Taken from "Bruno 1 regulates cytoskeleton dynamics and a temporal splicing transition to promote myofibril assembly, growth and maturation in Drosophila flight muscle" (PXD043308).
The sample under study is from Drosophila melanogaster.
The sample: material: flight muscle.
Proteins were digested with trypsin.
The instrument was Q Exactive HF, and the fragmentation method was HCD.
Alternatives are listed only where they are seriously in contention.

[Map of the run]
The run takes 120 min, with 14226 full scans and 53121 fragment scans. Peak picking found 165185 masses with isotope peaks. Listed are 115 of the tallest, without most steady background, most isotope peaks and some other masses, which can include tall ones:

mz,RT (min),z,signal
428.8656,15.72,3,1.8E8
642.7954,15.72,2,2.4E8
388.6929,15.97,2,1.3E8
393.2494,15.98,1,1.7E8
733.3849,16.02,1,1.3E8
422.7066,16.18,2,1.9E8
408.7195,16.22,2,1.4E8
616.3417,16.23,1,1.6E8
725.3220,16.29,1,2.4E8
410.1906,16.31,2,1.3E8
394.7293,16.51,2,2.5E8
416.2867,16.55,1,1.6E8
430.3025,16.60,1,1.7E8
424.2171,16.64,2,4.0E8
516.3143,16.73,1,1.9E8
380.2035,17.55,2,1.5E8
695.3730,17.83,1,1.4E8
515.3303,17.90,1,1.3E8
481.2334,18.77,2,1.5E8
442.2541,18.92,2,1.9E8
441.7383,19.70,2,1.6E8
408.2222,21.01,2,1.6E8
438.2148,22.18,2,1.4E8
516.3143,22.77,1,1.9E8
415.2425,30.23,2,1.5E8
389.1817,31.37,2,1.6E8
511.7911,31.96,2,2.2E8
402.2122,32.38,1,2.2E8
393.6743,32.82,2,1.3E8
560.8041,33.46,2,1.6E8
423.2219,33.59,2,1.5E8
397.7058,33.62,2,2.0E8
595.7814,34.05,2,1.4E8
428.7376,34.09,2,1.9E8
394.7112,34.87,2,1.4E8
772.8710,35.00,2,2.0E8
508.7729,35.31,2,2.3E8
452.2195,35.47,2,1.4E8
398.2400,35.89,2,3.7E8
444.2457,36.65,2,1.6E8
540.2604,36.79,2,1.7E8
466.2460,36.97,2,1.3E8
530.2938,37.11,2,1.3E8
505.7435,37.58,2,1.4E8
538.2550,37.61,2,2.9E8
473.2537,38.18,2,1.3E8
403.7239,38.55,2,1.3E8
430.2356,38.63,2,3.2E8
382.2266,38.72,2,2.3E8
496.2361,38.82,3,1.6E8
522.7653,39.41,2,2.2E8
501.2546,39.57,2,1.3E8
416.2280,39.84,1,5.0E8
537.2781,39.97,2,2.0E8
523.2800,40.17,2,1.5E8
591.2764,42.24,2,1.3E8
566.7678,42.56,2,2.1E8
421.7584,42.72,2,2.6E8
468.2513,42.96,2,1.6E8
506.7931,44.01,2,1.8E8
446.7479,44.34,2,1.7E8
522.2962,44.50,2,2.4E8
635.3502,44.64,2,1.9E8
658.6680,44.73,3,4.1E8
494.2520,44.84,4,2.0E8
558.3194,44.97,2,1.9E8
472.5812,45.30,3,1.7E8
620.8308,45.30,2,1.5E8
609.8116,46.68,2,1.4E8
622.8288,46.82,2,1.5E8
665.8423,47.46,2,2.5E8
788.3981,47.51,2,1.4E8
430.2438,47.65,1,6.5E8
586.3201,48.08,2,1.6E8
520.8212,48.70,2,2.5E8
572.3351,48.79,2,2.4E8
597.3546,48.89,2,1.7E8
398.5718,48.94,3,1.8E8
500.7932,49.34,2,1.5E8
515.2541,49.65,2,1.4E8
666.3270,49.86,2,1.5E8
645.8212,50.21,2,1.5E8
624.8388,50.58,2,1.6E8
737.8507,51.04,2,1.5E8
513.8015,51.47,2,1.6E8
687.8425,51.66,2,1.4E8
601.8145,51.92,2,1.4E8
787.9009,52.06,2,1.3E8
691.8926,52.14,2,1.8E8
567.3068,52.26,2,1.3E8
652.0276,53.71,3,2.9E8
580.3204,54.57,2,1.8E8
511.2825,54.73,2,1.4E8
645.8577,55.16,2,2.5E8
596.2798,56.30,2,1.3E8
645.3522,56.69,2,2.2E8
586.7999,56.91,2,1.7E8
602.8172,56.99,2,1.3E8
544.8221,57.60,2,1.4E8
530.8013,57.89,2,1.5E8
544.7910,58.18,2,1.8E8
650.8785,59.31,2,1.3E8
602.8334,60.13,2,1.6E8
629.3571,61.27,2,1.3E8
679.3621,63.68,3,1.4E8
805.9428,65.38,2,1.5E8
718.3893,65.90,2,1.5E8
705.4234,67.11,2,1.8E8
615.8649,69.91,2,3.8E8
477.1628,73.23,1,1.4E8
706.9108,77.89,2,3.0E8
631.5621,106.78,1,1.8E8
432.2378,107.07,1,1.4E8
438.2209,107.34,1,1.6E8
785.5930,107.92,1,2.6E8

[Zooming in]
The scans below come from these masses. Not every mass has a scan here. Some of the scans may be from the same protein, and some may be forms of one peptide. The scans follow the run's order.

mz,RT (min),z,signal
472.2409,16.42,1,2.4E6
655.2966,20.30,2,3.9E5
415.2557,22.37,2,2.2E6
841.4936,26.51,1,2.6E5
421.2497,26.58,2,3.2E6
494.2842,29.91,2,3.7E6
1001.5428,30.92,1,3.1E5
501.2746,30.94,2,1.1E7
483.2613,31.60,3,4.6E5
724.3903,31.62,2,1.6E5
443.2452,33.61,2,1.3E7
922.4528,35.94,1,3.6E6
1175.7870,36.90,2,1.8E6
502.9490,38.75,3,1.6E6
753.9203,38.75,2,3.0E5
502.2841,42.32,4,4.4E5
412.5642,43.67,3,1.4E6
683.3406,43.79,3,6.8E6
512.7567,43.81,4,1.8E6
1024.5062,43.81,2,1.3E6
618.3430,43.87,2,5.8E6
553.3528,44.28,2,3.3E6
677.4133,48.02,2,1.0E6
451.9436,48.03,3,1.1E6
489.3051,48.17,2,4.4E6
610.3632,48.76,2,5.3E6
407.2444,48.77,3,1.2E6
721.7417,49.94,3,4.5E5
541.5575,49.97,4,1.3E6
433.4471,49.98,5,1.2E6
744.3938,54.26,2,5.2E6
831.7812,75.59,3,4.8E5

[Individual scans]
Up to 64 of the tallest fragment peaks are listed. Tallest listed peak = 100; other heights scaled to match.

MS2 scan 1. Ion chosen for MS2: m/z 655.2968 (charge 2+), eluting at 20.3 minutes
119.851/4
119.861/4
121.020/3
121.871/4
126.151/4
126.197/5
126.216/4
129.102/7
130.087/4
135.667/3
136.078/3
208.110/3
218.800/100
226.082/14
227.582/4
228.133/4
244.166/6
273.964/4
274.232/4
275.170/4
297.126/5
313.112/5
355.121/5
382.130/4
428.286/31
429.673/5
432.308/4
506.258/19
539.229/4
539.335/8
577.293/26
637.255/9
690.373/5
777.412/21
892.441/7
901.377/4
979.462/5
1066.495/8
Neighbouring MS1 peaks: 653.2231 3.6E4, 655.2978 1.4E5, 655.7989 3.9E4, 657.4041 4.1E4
Fragment ions:
  275.170 y2 +QK
  506.258 y5 +SGS
  577.293 y6 +A
  690.373 y7 +L
  777.412 y8 +S
  892.441 y9 +D
  979.462 y10 +S
  1066.495 y11 +S
  129.102 y1-H2O
  130.087 y1-NH3
  226.082 b2-H2O
  313.112 b3-H2O
Candidates:
1. ENSSDSLASGSQK	0.99
Protein: phospholipase A2 (CG6718, Q29R25)

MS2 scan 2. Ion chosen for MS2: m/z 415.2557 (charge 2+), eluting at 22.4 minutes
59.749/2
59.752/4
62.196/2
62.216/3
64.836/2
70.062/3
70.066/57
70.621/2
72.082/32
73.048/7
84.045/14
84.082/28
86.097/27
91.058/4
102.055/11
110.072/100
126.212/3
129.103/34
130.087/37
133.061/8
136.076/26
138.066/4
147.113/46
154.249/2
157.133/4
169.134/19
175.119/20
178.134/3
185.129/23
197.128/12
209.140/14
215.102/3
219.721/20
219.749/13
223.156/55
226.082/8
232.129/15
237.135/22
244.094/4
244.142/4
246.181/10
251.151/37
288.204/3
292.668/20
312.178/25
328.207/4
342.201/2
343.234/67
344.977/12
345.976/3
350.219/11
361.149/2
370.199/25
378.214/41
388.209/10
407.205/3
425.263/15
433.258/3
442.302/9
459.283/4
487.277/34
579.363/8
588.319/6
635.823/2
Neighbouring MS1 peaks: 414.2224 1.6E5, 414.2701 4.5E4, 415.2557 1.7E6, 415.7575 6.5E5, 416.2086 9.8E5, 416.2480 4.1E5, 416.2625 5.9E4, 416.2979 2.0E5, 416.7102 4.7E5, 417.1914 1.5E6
Fragment ions:
  147.113 y1 +K
  246.181 y2 +V
  343.234 y3 +P
  442.302 y4 +V
  579.363 y5 +H
  251.151 b2 +HI
  388.209 b3 +H
  487.277 b4 +V
  244.142 b4^2
  292.668 b5^2 +P
  342.201 b6^2 +V
  129.103 y1-H2O
  130.087 y1-NH3
  370.199 b3-H2O
  223.156 a2
  459.283 a4
  169.134 internal VP-CO
  197.128 internal VP
  209.140 internal HV-CO
  237.135 internal HV
  350.219 internal IHV
  433.258 internal HVPV
  70.066 P immonium
  72.082 V immonium
  84.082 K-NH3 immonium
  86.097 L/I immonium
  110.072 H immonium
Candidates:
1. HIHVPVK	0.99
Protein: RH73259p (Vajk1, Q9V3G8)

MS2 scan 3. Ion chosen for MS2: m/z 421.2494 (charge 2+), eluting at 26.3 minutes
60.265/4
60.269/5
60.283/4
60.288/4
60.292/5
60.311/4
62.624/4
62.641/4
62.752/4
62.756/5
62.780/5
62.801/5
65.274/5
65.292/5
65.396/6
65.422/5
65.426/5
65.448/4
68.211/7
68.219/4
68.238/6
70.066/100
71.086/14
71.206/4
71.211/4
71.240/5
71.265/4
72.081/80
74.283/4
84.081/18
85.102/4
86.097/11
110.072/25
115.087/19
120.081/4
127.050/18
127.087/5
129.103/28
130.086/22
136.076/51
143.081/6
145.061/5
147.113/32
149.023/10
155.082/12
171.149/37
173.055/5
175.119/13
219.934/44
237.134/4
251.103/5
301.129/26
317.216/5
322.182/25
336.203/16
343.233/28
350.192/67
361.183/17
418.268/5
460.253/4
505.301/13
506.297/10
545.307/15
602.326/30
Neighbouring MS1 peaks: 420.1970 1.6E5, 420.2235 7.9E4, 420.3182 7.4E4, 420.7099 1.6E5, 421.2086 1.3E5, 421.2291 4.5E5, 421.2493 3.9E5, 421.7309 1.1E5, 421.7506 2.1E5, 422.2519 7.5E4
Fragment ions:
  147.113 y1 +K
  343.233 y3 +PV
  506.297 y4 +Y
  322.182 y5^2 +H
  336.203 b3 +VVH
  129.103 y1-H2O
  130.086 y1-NH3
  171.149 a2
  237.134 internal VH
  301.129 internal HY
  70.066 P immonium
  72.081 V immonium
  84.081 K-NH3 immonium
  110.072 H immonium
  136.076 Y immonium
Candidates:
1. VVHYPVK	0.95
Protein: RH73259p (Vajk1, Q9V3G8)

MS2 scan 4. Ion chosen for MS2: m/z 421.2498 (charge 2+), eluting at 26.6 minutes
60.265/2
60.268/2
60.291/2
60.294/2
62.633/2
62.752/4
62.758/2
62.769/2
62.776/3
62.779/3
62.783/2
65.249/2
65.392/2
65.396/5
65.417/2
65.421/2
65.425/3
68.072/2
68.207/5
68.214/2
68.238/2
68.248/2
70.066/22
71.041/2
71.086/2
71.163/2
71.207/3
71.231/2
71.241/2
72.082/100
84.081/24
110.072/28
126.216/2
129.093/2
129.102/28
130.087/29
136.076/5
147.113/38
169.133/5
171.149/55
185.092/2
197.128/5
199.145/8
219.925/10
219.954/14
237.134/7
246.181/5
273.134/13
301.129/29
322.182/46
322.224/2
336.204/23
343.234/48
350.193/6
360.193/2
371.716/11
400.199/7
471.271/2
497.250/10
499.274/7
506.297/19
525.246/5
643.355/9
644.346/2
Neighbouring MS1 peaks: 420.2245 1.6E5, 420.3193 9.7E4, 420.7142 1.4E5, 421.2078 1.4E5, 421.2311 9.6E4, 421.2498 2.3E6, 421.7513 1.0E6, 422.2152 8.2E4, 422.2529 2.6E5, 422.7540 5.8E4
Same precursor as scan 3 and at about the same time. Shared peaks include that scan's b3, y1, y3, y4 and y5^2.
Fragment ions:
  147.113 y1 +K
  246.181 y2 +V
  343.234 y3 +P
  506.297 y4 +Y
  643.355 y5 +H
  322.182 y5^2
  371.716 y6^2 +V
  199.145 b2 +VV
  336.204 b3 +H
  129.102 y1-H2O
  130.087 y1-NH3
  171.149 a2
  169.133 internal PV-CO
  197.128 internal PV
  237.134 internal VH
  273.134 internal HY-CO
  301.129 internal HY
  360.193 internal YPV
  400.199 internal VHY
  497.250 internal VHYP
  70.066 P immonium
  72.082 V immonium
  84.081 K-NH3 immonium
  110.072 H immonium
  136.076 Y immonium
Candidates:
1. VVHYPVK	0.99
Protein: RH73259p (Vajk1, Q9V3G8)

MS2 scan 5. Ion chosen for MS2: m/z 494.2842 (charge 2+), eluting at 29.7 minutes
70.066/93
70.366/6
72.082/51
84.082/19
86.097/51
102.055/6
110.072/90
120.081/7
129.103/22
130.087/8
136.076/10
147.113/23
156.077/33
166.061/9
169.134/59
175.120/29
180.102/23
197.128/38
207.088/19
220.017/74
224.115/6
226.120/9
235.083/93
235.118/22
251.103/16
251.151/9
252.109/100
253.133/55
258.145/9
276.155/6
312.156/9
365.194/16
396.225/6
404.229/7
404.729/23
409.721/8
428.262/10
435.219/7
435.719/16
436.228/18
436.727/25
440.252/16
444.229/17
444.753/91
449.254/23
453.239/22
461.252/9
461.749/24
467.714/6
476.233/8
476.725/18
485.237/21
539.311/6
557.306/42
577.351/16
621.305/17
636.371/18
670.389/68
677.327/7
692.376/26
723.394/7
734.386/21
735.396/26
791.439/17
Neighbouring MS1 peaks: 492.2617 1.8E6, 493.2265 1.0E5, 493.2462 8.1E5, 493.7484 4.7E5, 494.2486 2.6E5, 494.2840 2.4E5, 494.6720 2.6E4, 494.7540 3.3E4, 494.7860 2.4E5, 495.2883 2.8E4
Fragment ions:
  156.077 y1 +H
  253.133 y2 +P
  449.254 y4 +PV
  577.351 y5 +K
  692.376 y6 +D
  791.439 y7 +V
  396.225 y7^2
  444.753 y8^2 +P
  197.128 b2 +VP
  539.311 b5 +VDK
  636.371 b6 +P
  235.118 y2-H2O
  169.134 a2
  312.156 internal PVD
  440.252 internal PVDK
  70.066 P immonium
  72.082 V immonium
  84.082 K-NH3 immonium
  110.072 H immonium
Candidates:
1. VPVDKPVPH	0.99
Protein: RH73259p (Vajk1, Q9V3G8)

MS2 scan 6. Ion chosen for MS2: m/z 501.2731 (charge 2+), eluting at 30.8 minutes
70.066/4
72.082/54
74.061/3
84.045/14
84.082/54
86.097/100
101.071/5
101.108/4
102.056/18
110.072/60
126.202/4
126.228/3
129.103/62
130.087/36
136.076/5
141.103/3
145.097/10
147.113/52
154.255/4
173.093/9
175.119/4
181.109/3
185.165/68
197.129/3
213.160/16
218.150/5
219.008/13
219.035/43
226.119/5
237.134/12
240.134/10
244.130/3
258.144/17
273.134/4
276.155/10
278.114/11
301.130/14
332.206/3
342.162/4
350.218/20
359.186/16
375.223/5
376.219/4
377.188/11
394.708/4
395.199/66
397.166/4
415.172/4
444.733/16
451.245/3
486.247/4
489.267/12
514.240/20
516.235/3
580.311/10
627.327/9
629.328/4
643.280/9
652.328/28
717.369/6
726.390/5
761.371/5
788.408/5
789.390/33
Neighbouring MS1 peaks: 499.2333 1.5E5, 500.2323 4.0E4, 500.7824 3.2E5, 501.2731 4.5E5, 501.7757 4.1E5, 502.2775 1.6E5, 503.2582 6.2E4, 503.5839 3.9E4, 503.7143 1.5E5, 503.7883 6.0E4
Fragment ions:
  147.113 y1 +K
  276.155 y2 +E
  375.223 y3 +V
  489.267 y4 +N
  652.328 y5 +Y
  789.390 y6 +H
  395.199 y6^2
  444.733 y7^2 +V
  213.160 b2 +IV
  350.218 b3 +H
  627.327 b5 +YN
  726.390 b6 +V
  129.103 y1-H2O
  130.087 y1-NH3
  258.144 y2-H2O
  332.206 b3-H2O
  185.165 a2
  237.134 internal VH
  273.134 internal HY-CO
  278.114 internal YN
  301.130 internal HY
  415.172 internal HYN
  514.240 internal VHYN
  72.082 V immonium
  84.045 E-H2O immonium
  84.082 K-NH3 immonium
  86.097 L/I immonium
  101.108 K immonium
  102.056 E immonium
  110.072 H immonium
  136.076 Y immonium
Candidates:
1. IVHYNVEK	0.99
Protein: RH73259p (Vajk1, Q9V3G8)

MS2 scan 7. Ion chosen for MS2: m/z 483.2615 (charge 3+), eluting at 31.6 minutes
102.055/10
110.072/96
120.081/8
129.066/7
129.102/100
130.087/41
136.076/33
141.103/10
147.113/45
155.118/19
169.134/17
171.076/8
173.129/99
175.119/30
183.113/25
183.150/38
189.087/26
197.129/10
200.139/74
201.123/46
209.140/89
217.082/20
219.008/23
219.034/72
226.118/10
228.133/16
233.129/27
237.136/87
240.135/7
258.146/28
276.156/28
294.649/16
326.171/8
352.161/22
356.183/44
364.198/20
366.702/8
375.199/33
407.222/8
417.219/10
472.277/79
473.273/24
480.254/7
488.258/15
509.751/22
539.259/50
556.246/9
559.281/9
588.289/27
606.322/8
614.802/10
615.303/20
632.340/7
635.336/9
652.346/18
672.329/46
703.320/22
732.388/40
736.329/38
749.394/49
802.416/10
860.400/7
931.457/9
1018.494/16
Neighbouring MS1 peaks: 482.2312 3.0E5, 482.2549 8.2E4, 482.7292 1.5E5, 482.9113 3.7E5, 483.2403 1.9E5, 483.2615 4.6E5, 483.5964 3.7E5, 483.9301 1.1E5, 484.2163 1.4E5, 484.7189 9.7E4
Fragment ions:
  147.113 y1 +K
  276.156 y2 +E
  472.277 y4 +PV
  635.336 y5 +Y
  732.388 y6 +P
  366.702 y6^2
  488.258 y8^2 +DK
  606.322 y10^2 +HV
  237.136 b2 +HV
  588.289 b5 +HVD
  294.649 b5^2
  407.222 b7^2 +KP
  129.102 y1-H2O
  130.087 y1-NH3
  258.146 y2-H2O
  356.183 b3-H2O
  228.133 b4-H2O^2
  209.140 a2
  326.171 internal PVE
  352.161 internal HVD
  480.254 internal HVDK
  102.055 E immonium
  110.072 H immonium
  136.076 Y immonium
Candidates:
1. HVHVDKPYPVEK	0.99
Protein: RH73259p (Vajk1, Q9V3G8)

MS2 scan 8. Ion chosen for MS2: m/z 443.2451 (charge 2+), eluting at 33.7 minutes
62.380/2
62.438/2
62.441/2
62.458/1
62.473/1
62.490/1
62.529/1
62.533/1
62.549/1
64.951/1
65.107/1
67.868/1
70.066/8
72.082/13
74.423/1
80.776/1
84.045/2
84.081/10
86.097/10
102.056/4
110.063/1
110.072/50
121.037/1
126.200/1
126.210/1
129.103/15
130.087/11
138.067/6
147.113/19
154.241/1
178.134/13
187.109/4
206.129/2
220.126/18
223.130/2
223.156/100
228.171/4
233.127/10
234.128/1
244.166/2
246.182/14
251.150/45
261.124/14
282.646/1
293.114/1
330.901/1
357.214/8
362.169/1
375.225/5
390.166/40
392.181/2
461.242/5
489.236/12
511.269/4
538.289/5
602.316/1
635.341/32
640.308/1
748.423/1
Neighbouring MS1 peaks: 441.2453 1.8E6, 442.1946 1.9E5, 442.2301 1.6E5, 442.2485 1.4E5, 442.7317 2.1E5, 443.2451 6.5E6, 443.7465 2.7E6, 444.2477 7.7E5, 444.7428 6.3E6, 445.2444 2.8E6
Fragment ions:
  147.113 y1 +K
  246.182 y2 +V
  375.225 y3 +E
  538.289 y4 +Y
  635.341 y5 +P
  748.423 y6 +I
  251.150 b2 +HI
  511.269 b4 +PY
  640.308 b5 +E
  129.103 y1-H2O
  130.087 y1-NH3
  228.171 y2-H2O
  357.214 y3-H2O
  223.156 a2
  233.127 internal PY-CO
  261.124 internal PY
  293.114 internal YE
  390.166 internal PYE
  392.181 internal YEV
  489.236 internal PYEV
  70.066 P immonium
  72.082 V immonium
  84.045 E-H2O immonium
  84.081 K-NH3 immonium
  86.097 L/I immonium
  102.056 E immonium
  110.072 H immonium
Candidates:
1. HIPYEVK	0.99
Protein: RH73259p (Vajk1, Q9V3G8)

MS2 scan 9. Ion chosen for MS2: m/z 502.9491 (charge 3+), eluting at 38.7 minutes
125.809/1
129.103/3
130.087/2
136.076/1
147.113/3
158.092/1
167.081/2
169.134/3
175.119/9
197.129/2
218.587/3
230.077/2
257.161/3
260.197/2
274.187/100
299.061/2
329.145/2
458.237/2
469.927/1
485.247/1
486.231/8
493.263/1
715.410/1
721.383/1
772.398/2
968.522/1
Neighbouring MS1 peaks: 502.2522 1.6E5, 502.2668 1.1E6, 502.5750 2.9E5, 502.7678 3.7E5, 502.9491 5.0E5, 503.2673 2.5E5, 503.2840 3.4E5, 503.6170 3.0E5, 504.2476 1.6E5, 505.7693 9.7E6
Relative to scan 5, this peptide measures about 519.27 Da heavier. Recurring here: scan 5's b2. Moved by the same mass: that scan's y2 to 772.398 (y6 here), y4 to 968.522 (y8 here).
Fragment ions:
  147.113 y1 +K
  772.398 y6
  968.522 y8 +PV
  469.927 y12^3
  197.129 b2 +VP
  129.103 y1-H2O
  130.087 y1-NH3
  169.134 a2
  136.076 Y immonium
Candidates:
1. VPVDKPVPHYIDK	0.85
2. something else	0.15
Protein: RH73259p (Vajk1, Q9V3G8)

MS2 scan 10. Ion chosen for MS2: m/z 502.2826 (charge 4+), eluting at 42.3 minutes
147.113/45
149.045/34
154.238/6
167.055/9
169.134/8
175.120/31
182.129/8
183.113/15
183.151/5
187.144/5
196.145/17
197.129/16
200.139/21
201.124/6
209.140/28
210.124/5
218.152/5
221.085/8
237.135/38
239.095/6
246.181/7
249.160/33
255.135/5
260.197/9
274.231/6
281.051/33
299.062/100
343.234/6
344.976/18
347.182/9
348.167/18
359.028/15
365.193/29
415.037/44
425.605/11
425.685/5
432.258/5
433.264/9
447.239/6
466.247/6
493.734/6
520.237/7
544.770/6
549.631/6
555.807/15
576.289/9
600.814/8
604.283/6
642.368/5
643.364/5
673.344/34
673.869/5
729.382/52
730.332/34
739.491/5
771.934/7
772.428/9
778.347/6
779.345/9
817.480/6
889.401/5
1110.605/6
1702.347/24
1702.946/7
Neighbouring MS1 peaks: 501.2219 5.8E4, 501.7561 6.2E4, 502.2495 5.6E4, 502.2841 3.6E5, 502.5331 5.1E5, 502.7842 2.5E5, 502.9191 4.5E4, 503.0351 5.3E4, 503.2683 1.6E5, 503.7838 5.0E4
Fragment ions:
  147.113 y1 +K
  246.181 y2 +V
  343.234 y3 +P
  1110.605 y9
  555.807 y9^2
  673.869 y11^2 +HV
  771.934 y13^2 +PV
  365.193 b3 +QVH
  210.124 b2-H2O
  347.182 b3-H2O
  348.167 b3-NH3
  447.239 b4-NH3
  642.368 b6-H2O
  200.139 a2
Candidates:
1. QVHVPVHVHYDRPVPVK	0.90
Protein: RH73259p (Vajk1, Q9V3G8)

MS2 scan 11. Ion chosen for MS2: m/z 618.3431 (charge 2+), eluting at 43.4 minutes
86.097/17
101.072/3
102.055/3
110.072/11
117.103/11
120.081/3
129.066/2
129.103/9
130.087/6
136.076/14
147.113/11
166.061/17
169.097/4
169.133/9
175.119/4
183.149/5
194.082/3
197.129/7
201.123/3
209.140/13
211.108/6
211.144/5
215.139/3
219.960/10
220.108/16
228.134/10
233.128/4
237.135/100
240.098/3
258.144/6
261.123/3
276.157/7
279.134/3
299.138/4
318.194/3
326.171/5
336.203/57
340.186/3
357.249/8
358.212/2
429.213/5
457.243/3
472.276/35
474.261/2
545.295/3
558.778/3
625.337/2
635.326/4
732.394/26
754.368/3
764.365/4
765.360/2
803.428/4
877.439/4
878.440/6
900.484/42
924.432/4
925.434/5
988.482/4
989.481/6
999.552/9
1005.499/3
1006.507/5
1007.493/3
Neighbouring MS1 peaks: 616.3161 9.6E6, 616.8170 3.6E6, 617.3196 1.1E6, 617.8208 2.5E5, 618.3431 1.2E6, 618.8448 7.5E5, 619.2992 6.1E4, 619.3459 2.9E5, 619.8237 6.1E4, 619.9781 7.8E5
Fragment ions:
  147.113 y1 +K
  276.157 y2 +E
  472.276 y4 +PV
  732.394 y6 +PY
  803.428 y7 +A
  900.484 y8 +P
  999.552 y9 +V
  237.135 b2 +VH
  336.203 b3 +V
  545.295 b10^2
  129.103 y1-H2O
  130.087 y1-NH3
  258.144 y2-H2O
  318.194 b3-H2O
  209.140 a2
  169.097 internal PA
  169.133 internal VP-CO
  197.129 internal VP
  233.128 internal PY-CO
  261.123 internal PY
  326.171 internal PVE
  429.213 internal PAPY
  457.243 internal PYPV
  625.337 internal PAPYPV
  102.055 E immonium
  110.072 H immonium
  136.076 Y immonium
Candidates:
1. VHVPAPYPVEK	0.99
Protein: RH73259p (Vajk1, Q9V3G8)

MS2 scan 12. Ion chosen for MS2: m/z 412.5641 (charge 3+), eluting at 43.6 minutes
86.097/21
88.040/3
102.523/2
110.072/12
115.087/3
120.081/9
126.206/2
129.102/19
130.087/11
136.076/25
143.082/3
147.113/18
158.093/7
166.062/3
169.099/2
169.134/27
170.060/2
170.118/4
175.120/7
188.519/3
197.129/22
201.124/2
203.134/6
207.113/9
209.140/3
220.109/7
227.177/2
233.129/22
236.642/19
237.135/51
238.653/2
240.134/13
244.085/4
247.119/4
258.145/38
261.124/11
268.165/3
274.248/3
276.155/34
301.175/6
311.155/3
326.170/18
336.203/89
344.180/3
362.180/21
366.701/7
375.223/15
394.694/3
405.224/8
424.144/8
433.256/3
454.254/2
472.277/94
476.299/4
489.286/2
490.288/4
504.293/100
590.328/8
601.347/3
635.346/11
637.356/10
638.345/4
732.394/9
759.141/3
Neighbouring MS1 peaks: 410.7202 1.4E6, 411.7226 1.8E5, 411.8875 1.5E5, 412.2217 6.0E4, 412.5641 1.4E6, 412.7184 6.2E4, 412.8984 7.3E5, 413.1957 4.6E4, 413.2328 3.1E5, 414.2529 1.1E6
Same neutral mass as scan 11, in a different charge state and at about the same time. Shared peaks include that scan's b2, b3, y1, y2, y4 and y6.
Fragment ions:
  147.113 y1 +K
  276.155 y2 +E
  375.223 y3 +V
  472.277 y4 +P
  236.642 y4^2
  635.346 y5 +Y
  732.394 y6 +P
  366.701 y6^2
  237.135 b2 +VH
  336.203 b3 +V
  433.256 b4 +P
  504.293 b5 +A
  601.347 b6 +P
  301.175 b6^2
  129.102 y1-H2O
  130.087 y1-NH3
  258.145 y2-H2O
  209.140 a2
  476.299 a5
  169.099 internal PA
  169.134 internal VP-CO
  197.129 internal VP
  233.129 internal PY-CO
  261.124 internal PY
  268.165 internal VPA
  326.170 internal PVE
  405.224 internal HVPA
  110.072 H immonium
  136.076 Y immonium
Candidates:
1. VHVPAPYPVEK	0.99
Protein: RH73259p (Vajk1, Q9V3G8)

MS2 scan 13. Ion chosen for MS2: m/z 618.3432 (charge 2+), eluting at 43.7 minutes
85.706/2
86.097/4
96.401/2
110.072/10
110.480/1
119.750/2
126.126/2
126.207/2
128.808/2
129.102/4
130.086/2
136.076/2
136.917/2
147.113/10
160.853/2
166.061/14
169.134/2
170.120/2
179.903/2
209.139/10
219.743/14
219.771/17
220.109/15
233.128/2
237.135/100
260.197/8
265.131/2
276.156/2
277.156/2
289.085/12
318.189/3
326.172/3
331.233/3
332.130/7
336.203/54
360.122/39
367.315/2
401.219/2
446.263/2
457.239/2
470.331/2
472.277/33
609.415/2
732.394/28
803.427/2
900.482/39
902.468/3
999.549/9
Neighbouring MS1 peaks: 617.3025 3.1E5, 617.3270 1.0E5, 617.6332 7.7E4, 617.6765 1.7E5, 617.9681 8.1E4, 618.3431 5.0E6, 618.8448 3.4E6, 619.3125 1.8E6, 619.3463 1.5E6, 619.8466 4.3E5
The same precursor as scan 11 and at about the same time. Recurring here: scan 11's b3, y1, y2, y4, y6, y7, y8 and y9.
Fragment ions:
  147.113 y1 +K
  276.156 y2 +E
  472.277 y4 +PV
  732.394 y6 +PY
  803.427 y7 +A
  900.482 y8 +P
  999.549 y9 +V
  237.135 b2 +VH
  336.203 b3 +V
  129.102 y1-H2O
  130.086 y1-NH3
  318.189 b3-H2O
  209.139 a2
  326.172 internal PVE
  110.072 H immonium
  136.076 Y immonium
Candidates:
1. VHVPAPYPVEK	0.99
Protein: RH73259p (Vajk1, Q9V3G8)

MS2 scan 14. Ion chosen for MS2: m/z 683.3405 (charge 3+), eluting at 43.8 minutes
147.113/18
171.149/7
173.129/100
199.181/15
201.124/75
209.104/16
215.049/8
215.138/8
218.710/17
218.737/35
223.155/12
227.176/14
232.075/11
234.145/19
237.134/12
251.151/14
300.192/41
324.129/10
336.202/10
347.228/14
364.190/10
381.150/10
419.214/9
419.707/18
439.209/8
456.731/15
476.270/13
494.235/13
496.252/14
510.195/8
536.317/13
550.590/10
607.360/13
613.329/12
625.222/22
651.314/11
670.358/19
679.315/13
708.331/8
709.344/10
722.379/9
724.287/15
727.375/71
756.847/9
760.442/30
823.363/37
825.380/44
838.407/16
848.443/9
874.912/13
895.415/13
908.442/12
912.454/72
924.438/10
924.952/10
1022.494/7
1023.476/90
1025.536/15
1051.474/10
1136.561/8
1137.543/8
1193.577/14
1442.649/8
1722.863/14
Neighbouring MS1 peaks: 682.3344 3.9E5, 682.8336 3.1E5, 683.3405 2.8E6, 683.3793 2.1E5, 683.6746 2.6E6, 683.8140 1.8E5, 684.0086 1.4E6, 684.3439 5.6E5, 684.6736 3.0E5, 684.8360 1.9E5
Fragment ions:
  147.113 y1 +K
  234.145 y2 +S
  347.228 y3 +L
  476.270 y4 +E
  613.329 y5 +H
  670.358 y6 +G
  727.375 y7 +G
  364.190 y7^2
  912.454 y9 +GQ
  456.731 y9^2
  1025.536 y10 +L
  756.847 y15^2
  825.380 y16^2 +H
  874.912 y17^2 +V
  924.438 y18^2 +V
  201.124 b2 +TV
  300.192 b3 +V
  536.317 b5 +VH
  607.360 b6 +A
  722.379 b7 +D
  908.442 b9 +AD
  1023.476 b10 +D
  1136.561 b11 +L
  1193.577 b12 +G
  838.407 y8-NH3
  419.214 y8-H2O^2
  419.707 y8-NH3^2
  895.415 y9-NH3
  709.344 b15-H2O^2
  173.129 a2
  209.104 internal HA
  237.134 internal VH
  324.129 internal HAD
  336.202 internal VVH
  381.150 internal GGHE
Candidates:
1. TVVVHADADDLGQGGHELSK	0.99
Protein: Superoxide dismutase [Cu-Zn] (Sod1, P61851)

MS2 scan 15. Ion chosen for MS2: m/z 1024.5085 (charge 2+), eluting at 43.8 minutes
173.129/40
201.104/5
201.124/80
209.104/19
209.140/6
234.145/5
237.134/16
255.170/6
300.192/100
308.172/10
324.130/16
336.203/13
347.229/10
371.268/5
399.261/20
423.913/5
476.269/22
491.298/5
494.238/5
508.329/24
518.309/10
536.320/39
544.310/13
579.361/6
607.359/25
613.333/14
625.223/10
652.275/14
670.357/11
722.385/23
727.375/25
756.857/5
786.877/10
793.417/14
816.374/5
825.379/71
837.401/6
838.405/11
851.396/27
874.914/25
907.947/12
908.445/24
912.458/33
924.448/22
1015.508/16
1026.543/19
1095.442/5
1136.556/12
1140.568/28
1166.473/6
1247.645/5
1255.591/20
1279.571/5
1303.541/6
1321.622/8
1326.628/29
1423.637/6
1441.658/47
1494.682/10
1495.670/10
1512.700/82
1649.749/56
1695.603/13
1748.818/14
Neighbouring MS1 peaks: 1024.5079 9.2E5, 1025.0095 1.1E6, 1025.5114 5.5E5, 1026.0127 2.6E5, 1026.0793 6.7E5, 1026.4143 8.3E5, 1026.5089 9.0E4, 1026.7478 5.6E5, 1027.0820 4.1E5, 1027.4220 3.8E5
The same neutral mass as scan 14, in a different charge state and at about the same time. Shared peaks include scan 14's y5, y6, y7, y9, y15^2, y16^2, y17^2 and y18^2.
Fragment ions:
  234.145 y2 +SK
  347.229 y3 +L
  476.269 y4 +E
  613.333 y5 +H
  670.357 y6 +G
  727.375 y7 +G
  912.458 y9 +GQ
  1140.568 y11 +DL
  1255.591 y12 +D
  1326.628 y13 +A
  1441.658 y14 +D
  1512.700 y15 +A
  756.857 y15^2
  1649.749 y16 +H
  825.379 y16^2
  1748.818 y17 +V
  874.914 y17^2
  924.448 y18^2 +V
  201.124 b2 +TV
  300.192 b3 +V
  399.261 b4 +V
  536.320 b5 +H
  607.359 b6 +A
  722.385 b7 +D
  793.417 b8 +A
  908.445 b9 +D
  1136.556 b11 +DL
  786.877 b16^2
  851.396 b17^2 +E
  907.947 b18^2 +L
  838.405 y8-NH3
  1423.637 y14-H2O
  1494.682 y15-H2O
  1495.670 y15-NH3
  816.374 y16-H2O^2
  518.309 b5-H2O
  173.129 a2
  371.268 a4
  579.361 a6
  1015.508 p-H2O^2
  209.104 internal HA
  209.140 internal VH-CO
  237.134 internal VH
  308.172 internal VHA
  324.130 internal HAD
  336.203 internal VVH
Candidates:
1. TVVVHADADDLGQGGHELSK	0.99
Protein: Superoxide dismutase [Cu-Zn] (Sod1, P61851)

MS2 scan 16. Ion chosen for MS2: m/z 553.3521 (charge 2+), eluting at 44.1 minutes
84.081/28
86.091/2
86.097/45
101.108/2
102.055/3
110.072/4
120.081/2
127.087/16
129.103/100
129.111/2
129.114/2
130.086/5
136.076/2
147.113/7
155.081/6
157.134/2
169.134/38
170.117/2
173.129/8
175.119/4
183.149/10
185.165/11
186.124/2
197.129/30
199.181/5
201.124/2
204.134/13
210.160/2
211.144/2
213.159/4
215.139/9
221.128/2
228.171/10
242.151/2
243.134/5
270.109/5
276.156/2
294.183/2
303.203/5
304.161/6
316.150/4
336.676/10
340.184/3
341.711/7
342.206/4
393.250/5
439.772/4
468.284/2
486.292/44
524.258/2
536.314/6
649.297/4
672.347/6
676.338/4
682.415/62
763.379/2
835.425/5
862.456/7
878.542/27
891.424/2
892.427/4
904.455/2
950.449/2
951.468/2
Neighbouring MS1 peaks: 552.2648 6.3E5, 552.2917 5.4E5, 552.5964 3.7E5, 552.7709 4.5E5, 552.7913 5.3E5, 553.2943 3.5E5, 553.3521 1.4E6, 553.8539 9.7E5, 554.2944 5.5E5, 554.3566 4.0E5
Fragment ions:
  147.113 y1 +K
  276.156 y2 +E
  486.292 y4 +PI
  682.415 y6 +PV
  341.711 y6^2
  878.542 y8 +PV
  439.772 y8^2
  228.171 b2 +KV
  129.103 y1-H2O
  130.086 y1-NH3
  468.284 y4-H2O
  210.160 b2-H2O
  211.144 b2-NH3
  101.108 a1
  294.183 internal PVP
  393.250 internal VPVP
  84.081 K-NH3 immonium
  86.097 L/I immonium
  102.055 E immonium
Candidates:
1. KVPVPVPIEK	0.99
Protein: RH73259p (Vajk1, Q9V3G8)

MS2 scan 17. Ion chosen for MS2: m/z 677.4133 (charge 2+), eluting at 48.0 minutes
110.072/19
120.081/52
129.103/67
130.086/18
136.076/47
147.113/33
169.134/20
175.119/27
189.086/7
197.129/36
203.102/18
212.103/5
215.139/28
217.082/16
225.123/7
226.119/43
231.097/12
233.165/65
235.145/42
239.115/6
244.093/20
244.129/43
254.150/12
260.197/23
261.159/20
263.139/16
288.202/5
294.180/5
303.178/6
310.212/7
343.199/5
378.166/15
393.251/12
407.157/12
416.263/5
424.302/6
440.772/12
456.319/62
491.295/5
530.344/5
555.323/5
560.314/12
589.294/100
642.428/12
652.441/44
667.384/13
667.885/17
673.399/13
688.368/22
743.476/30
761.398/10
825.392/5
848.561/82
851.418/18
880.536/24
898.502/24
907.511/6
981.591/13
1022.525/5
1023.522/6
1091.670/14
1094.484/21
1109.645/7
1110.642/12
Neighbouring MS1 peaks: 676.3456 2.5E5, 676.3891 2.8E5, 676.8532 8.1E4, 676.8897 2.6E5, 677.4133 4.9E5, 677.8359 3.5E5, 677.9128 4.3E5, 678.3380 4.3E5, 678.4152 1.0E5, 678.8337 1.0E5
Fragment ions:
  147.113 y1 +K
  260.197 y2 +I
  456.319 y4 +PV
  652.441 y6 +PV
  848.561 y8 +PV
  263.139 b2 +YV
  378.166 b3 +D
  898.502 b8
  129.103 y1-H2O
  130.086 y1-NH3
  235.145 a2
  294.180 internal PVP
  310.212 internal PVI
  343.199 internal VDK
  393.251 internal PVPV
  136.076 Y immonium
Candidates:
1. YVDKPVPVPVIK	0.99
Protein: RH73259p (Vajk1, Q9V3G8)

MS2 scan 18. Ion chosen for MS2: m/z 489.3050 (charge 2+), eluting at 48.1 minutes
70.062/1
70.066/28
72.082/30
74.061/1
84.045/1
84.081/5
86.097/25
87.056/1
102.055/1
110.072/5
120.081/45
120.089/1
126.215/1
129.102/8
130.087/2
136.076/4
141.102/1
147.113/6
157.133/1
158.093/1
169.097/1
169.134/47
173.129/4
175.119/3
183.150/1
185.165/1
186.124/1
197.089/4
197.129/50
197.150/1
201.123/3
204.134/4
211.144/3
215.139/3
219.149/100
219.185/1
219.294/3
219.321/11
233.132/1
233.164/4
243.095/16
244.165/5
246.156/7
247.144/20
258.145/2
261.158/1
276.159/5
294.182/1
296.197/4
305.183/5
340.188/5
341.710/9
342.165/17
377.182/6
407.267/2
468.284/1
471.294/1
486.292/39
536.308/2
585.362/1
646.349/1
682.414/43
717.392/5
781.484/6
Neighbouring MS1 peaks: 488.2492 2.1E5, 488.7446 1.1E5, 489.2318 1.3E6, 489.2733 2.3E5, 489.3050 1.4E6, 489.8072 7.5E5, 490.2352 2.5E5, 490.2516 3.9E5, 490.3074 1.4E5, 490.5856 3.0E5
Against scan 16, this peptide measures about 128.09 Da lighter. The peaks in common include that scan's y1, y2, y4, y6 and y6^2.
Fragment ions:
  147.113 y1 +K
  276.159 y2 +E
  486.292 y4 +PI
  585.362 y5 +V
  682.414 y6 +P
  341.710 y6^2
  781.484 y7 +V
  197.129 b2 +VP
  296.197 b3 +V
  129.102 y1-H2O
  130.087 y1-NH3
  258.145 y2-H2O
  468.284 y4-H2O
  169.134 a2
  183.150 internal PI-CO
  211.144 internal PI
  294.182 internal PVP
  340.188 internal PIE
  407.267 internal PVPI
  536.308 internal PVPIE
  70.066 P immonium
  72.082 V immonium
  84.045 E-H2O immonium
  84.081 K-NH3 immonium
  86.097 L/I immonium
  102.055 E immonium
Candidates:
1. VPVPVPIEK	0.99
Protein: RH73259p (Vajk1, Q9V3G8)

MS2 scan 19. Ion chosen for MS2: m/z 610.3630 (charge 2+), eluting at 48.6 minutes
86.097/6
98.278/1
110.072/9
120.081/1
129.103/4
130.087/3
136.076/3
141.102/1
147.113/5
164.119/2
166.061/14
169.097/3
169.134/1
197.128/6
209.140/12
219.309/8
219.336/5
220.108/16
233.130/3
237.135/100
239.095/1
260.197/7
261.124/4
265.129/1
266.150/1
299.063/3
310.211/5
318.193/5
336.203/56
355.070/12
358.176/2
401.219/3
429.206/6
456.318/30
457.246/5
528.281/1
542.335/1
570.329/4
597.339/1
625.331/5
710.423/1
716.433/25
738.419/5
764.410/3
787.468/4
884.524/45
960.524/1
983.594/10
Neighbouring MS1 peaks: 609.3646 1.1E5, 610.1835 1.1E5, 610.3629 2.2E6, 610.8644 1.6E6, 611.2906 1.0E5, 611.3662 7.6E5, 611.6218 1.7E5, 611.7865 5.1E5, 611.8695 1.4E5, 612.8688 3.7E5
Fragment ions:
  147.113 y1 +K
  260.197 y2 +I
  456.318 y4 +PV
  716.433 y6 +PY
  787.468 y7 +A
  884.524 y8 +P
  983.594 y9 +V
  237.135 b2 +VH
  336.203 b3 +V
  764.410 b7
  960.524 b9 +PV
  129.103 y1-H2O
  130.087 y1-NH3
  318.193 b3-H2O
  209.140 a2
  141.102 internal PA-CO
  169.097 internal PA
  169.134 internal VP-CO
  197.128 internal VP
  233.130 internal PY-CO
  261.124 internal PY
  266.150 internal PAP
  310.211 internal PVI
  358.176 internal PYP
  457.246 internal PYPV
  570.329 internal PYPVI
  625.331 internal PAPYPV
  86.097 L/I immonium
  110.072 H immonium
  136.076 Y immonium
Candidates:
1. VHVPAPYPVIK	0.99
Protein: RH73259p (Vajk1, Q9V3G8)

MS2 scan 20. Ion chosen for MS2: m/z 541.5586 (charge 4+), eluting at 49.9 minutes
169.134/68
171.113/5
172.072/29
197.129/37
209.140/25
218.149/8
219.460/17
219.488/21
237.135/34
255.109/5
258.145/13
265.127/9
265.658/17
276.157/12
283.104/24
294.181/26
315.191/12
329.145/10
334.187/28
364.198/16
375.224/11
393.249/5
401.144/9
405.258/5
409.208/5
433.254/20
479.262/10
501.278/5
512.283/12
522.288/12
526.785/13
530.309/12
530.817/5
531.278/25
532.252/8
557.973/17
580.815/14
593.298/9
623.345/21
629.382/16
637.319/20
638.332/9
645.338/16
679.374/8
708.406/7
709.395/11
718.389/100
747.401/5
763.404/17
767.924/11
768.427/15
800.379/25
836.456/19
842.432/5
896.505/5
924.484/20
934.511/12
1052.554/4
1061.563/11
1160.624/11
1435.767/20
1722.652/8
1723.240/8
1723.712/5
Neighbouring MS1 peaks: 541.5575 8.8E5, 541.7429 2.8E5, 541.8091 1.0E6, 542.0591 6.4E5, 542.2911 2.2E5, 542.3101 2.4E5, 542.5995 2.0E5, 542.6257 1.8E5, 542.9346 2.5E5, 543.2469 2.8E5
Fragment ions:
  276.157 y2 +EK
  375.224 y3 +V
  512.283 y4 +H
  708.406 y6 +PV
  530.817 y9^2 +RPV
  1435.767 y12 +PYD
  718.389 y12^2
  479.262 y12^3
  767.924 y13^2 +V
  836.456 y14^2 +H
  557.973 y14^3
  934.511 y16^2 +PV
  623.345 y16^3
  197.129 b2 +VP
  393.249 b4 +VP
  629.382 b6 +VH
  315.191 b6^2
  258.145 y2-H2O
  768.427 b14-NH3^2
  169.134 a2
  209.140 internal VH-CO
  237.135 internal VH
  294.181 internal PVP
  334.187 internal PVH
  433.254 internal VPVH
  530.309 internal PVPVH
  532.252 internal PYDR
Candidates:
1. VPVPVHVPYDRPVPVHVEK	0.99
Protein: RH73259p (Vajk1, Q9V3G8)

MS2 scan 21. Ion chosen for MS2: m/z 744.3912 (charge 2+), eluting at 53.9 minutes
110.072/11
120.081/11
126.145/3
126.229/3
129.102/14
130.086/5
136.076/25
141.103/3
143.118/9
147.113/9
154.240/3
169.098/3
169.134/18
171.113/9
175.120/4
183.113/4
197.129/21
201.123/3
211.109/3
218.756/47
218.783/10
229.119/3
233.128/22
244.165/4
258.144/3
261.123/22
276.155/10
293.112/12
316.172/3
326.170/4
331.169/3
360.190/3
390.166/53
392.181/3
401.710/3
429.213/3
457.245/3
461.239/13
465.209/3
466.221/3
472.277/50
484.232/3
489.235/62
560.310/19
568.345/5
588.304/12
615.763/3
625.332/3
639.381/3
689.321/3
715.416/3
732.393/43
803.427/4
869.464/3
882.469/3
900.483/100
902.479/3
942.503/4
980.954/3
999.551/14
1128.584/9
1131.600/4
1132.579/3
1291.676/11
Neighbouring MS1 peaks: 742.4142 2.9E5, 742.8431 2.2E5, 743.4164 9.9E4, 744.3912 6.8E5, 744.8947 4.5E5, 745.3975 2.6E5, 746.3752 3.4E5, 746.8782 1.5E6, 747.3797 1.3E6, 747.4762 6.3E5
Fragment ions:
  147.113 y1 +K
  276.155 y2 +E
  472.277 y4 +PV
  732.393 y6 +PY
  803.427 y7 +A
  900.483 y8 +P
  999.551 y9 +V
  1128.584 y10 +E
  197.129 b2 +VP
  360.190 b3 +Y
  489.235 b4 +E
  588.304 b5 +V
  129.102 y1-H2O
  130.086 y1-NH3
  258.144 y2-H2O
  882.469 y8-H2O
  169.134 a2
  461.239 a4
  560.310 a5
  141.103 internal PA-CO
  169.098 internal PA
  201.123 internal EV-CO
  211.109 internal EV-H2O
  229.119 internal EV
  233.128 internal PY-CO
  261.123 internal PY
  293.112 internal YE
  326.170 internal EVP
  390.166 internal PYE
  392.181 internal YEV
  429.213 internal PAPY
  457.245 internal PYPV
  625.332 internal PAPYPV
  136.076 Y immonium
Candidates:
1. VPYEVPAPYPVEK	0.99
Protein: RH73259p (Vajk1, Q9V3G8)

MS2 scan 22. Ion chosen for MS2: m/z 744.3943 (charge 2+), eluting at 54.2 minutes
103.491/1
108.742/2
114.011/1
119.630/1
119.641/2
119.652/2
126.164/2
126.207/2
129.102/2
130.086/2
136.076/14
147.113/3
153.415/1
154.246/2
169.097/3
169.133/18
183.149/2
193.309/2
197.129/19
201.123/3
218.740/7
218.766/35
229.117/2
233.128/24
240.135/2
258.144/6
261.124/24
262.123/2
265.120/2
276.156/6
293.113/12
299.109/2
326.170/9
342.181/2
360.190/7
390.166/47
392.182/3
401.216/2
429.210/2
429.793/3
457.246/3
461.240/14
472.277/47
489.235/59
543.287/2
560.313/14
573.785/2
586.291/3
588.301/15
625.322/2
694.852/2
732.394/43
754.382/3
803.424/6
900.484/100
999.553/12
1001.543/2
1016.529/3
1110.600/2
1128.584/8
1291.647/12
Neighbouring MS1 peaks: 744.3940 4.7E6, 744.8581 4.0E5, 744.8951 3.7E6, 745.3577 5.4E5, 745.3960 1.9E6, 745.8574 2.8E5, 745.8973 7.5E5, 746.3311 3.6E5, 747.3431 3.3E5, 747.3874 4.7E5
The same precursor as scan 21 and at about the same time. Recurring here: scan 21's y1, y2, y4, y6, y7, y8, y9 and y10.
Fragment ions:
  147.113 y1 +K
  276.156 y2 +E
  472.277 y4 +PV
  732.394 y6 +PY
  803.424 y7 +A
  900.484 y8 +P
  999.553 y9 +V
  1128.584 y10 +E
  1291.647 y11 +Y
  694.852 y12^2 +P
  197.129 b2 +VP
  360.190 b3 +Y
  489.235 b4 +E
  588.301 b5 +V
  1016.529 b9
  129.102 y1-H2O
  130.086 y1-NH3
  258.144 y2-H2O
  1110.600 y10-H2O
  342.181 b3-H2O
  169.133 a2
  461.240 a4
  169.097 internal PA
  201.123 internal EV-CO
  229.117 internal EV
  233.128 internal PY-CO
  261.124 internal PY
  265.120 internal YE-CO
  293.113 internal YE
  326.170 internal EVP
  390.166 internal PYE
  392.182 internal YEV
  429.210 internal PAPY
  457.246 internal PYPV
  586.291 internal PYEVP
  136.076 Y immonium
Candidates:
1. VPYEVPAPYPVEK	0.99
Protein: RH73259p (Vajk1, Q9V3G8)

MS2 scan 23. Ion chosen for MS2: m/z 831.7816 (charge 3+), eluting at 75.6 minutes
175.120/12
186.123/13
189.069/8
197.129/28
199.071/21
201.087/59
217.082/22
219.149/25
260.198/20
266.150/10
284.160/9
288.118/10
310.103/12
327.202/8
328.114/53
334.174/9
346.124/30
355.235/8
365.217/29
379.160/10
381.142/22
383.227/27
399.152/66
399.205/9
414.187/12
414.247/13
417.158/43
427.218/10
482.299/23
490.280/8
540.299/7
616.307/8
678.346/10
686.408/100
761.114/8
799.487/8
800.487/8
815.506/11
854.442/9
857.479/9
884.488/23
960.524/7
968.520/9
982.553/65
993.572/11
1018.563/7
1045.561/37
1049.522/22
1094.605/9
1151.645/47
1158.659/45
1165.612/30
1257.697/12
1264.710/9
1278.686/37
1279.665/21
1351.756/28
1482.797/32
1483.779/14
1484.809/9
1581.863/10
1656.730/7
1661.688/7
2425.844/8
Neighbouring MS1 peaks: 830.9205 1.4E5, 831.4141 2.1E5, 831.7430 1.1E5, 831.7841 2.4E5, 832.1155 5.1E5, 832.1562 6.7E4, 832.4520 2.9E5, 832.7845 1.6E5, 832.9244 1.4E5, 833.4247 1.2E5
Fragment ions:
  260.198 y2 +LK
  490.280 y4 +TE
  686.408 y6 +PV
  799.487 y7 +I
  993.572 y9 +GH
  1094.605 y10 +T
  1151.645 y11 +G
  1264.710 y12 +L
  1351.756 y13 +S
  1482.797 y14 +M
  1581.863 y15 +V
  884.488 y17^2 +SV
  982.553 y19^2 +PV
  217.082 b2 +ES
  346.124 b3 +E
  417.158 b4 +A
  199.071 b2-H2O
  328.114 b3-H2O
  399.152 b4-H2O
  197.129 internal PV
  201.087 internal EA
  266.150 internal PVS-H2O
  284.160 internal PVS
  288.118 internal SEA
  383.227 internal PVSV
  427.218 internal PVTE
  482.299 internal PVSVV
  540.299 internal PVTEL
Candidates:
1. ESEAIPVSVVMSLGTGHIPVTELK	0.99
Protein: phospholipase A2 (CG6718, Q29R25)

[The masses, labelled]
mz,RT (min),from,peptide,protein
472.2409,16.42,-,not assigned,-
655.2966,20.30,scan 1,ENSSDSLASGSQK,phospholipase A2 (Q29R25)
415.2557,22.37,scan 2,HIHVPVK,Vajk1
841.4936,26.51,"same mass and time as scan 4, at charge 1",VVHYPVK,Vajk1
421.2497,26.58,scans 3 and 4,VVHYPVK,Vajk1
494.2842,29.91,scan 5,VPVDKPVPH,Vajk1
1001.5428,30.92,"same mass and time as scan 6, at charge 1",IVHYNVEK,Vajk1
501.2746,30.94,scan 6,IVHYNVEK,Vajk1
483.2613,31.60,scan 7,HVHVDKPYPVEK,Vajk1
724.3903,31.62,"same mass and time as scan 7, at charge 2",HVHVDKPYPVEK,Vajk1
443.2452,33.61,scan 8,HIPYEVK,Vajk1
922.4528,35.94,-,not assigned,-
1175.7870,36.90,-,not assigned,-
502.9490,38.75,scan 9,VPVDKPVPHYIDK,Vajk1
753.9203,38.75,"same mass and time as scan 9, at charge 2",VPVDKPVPHYIDK,Vajk1
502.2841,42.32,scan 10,QVHVPVHVHYDRPVPVK,Vajk1
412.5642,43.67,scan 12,VHVPAPYPVEK,Vajk1
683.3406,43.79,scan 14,TVVVHADADDLGQGGHELSK,Sod1
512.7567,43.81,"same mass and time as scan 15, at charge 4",TVVVHADADDLGQGGHELSK,Sod1
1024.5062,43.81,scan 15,TVVVHADADDLGQGGHELSK,Sod1
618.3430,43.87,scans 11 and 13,VHVPAPYPVEK,Vajk1
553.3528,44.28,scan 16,KVPVPVPIEK,Vajk1
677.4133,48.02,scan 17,YVDKPVPVPVIK,Vajk1
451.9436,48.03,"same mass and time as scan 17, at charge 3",YVDKPVPVPVIK,Vajk1
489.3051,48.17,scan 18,VPVPVPIEK,Vajk1
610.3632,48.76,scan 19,VHVPAPYPVIK,Vajk1
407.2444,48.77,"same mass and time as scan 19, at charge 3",VHVPAPYPVIK,Vajk1
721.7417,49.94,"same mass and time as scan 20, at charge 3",VPVPVHVPYDRPVPVHVEK,Vajk1
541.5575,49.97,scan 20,VPVPVHVPYDRPVPVHVEK,Vajk1
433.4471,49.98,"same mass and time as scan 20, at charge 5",VPVPVHVPYDRPVPVHVEK,Vajk1
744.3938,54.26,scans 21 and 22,VPYEVPAPYPVEK,Vajk1
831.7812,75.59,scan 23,ESEAIPVSVVMSLGTGHIPVTELK,phospholipase A2 (Q29R25)

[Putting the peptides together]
- Scans 1 and 23: 2 peptides of phospholipase A2 (CG6718, Q29R25). These scans cover residues 521-533 and 764-787 of its 887 residues.
- Scans 2, 3, 4, 5, 6, 7, 8, 9, 10, 11, 12, 13, 16, 17, 18, 19, 20, 21 and 22: 15 peptides of RH73259p (Vajk1, Q9V3G8). These scans cover residues 86-95, 104-110, 122-128, 133-173, 192-231, 236-247, 249-267 and 275-285 of its 373 residues.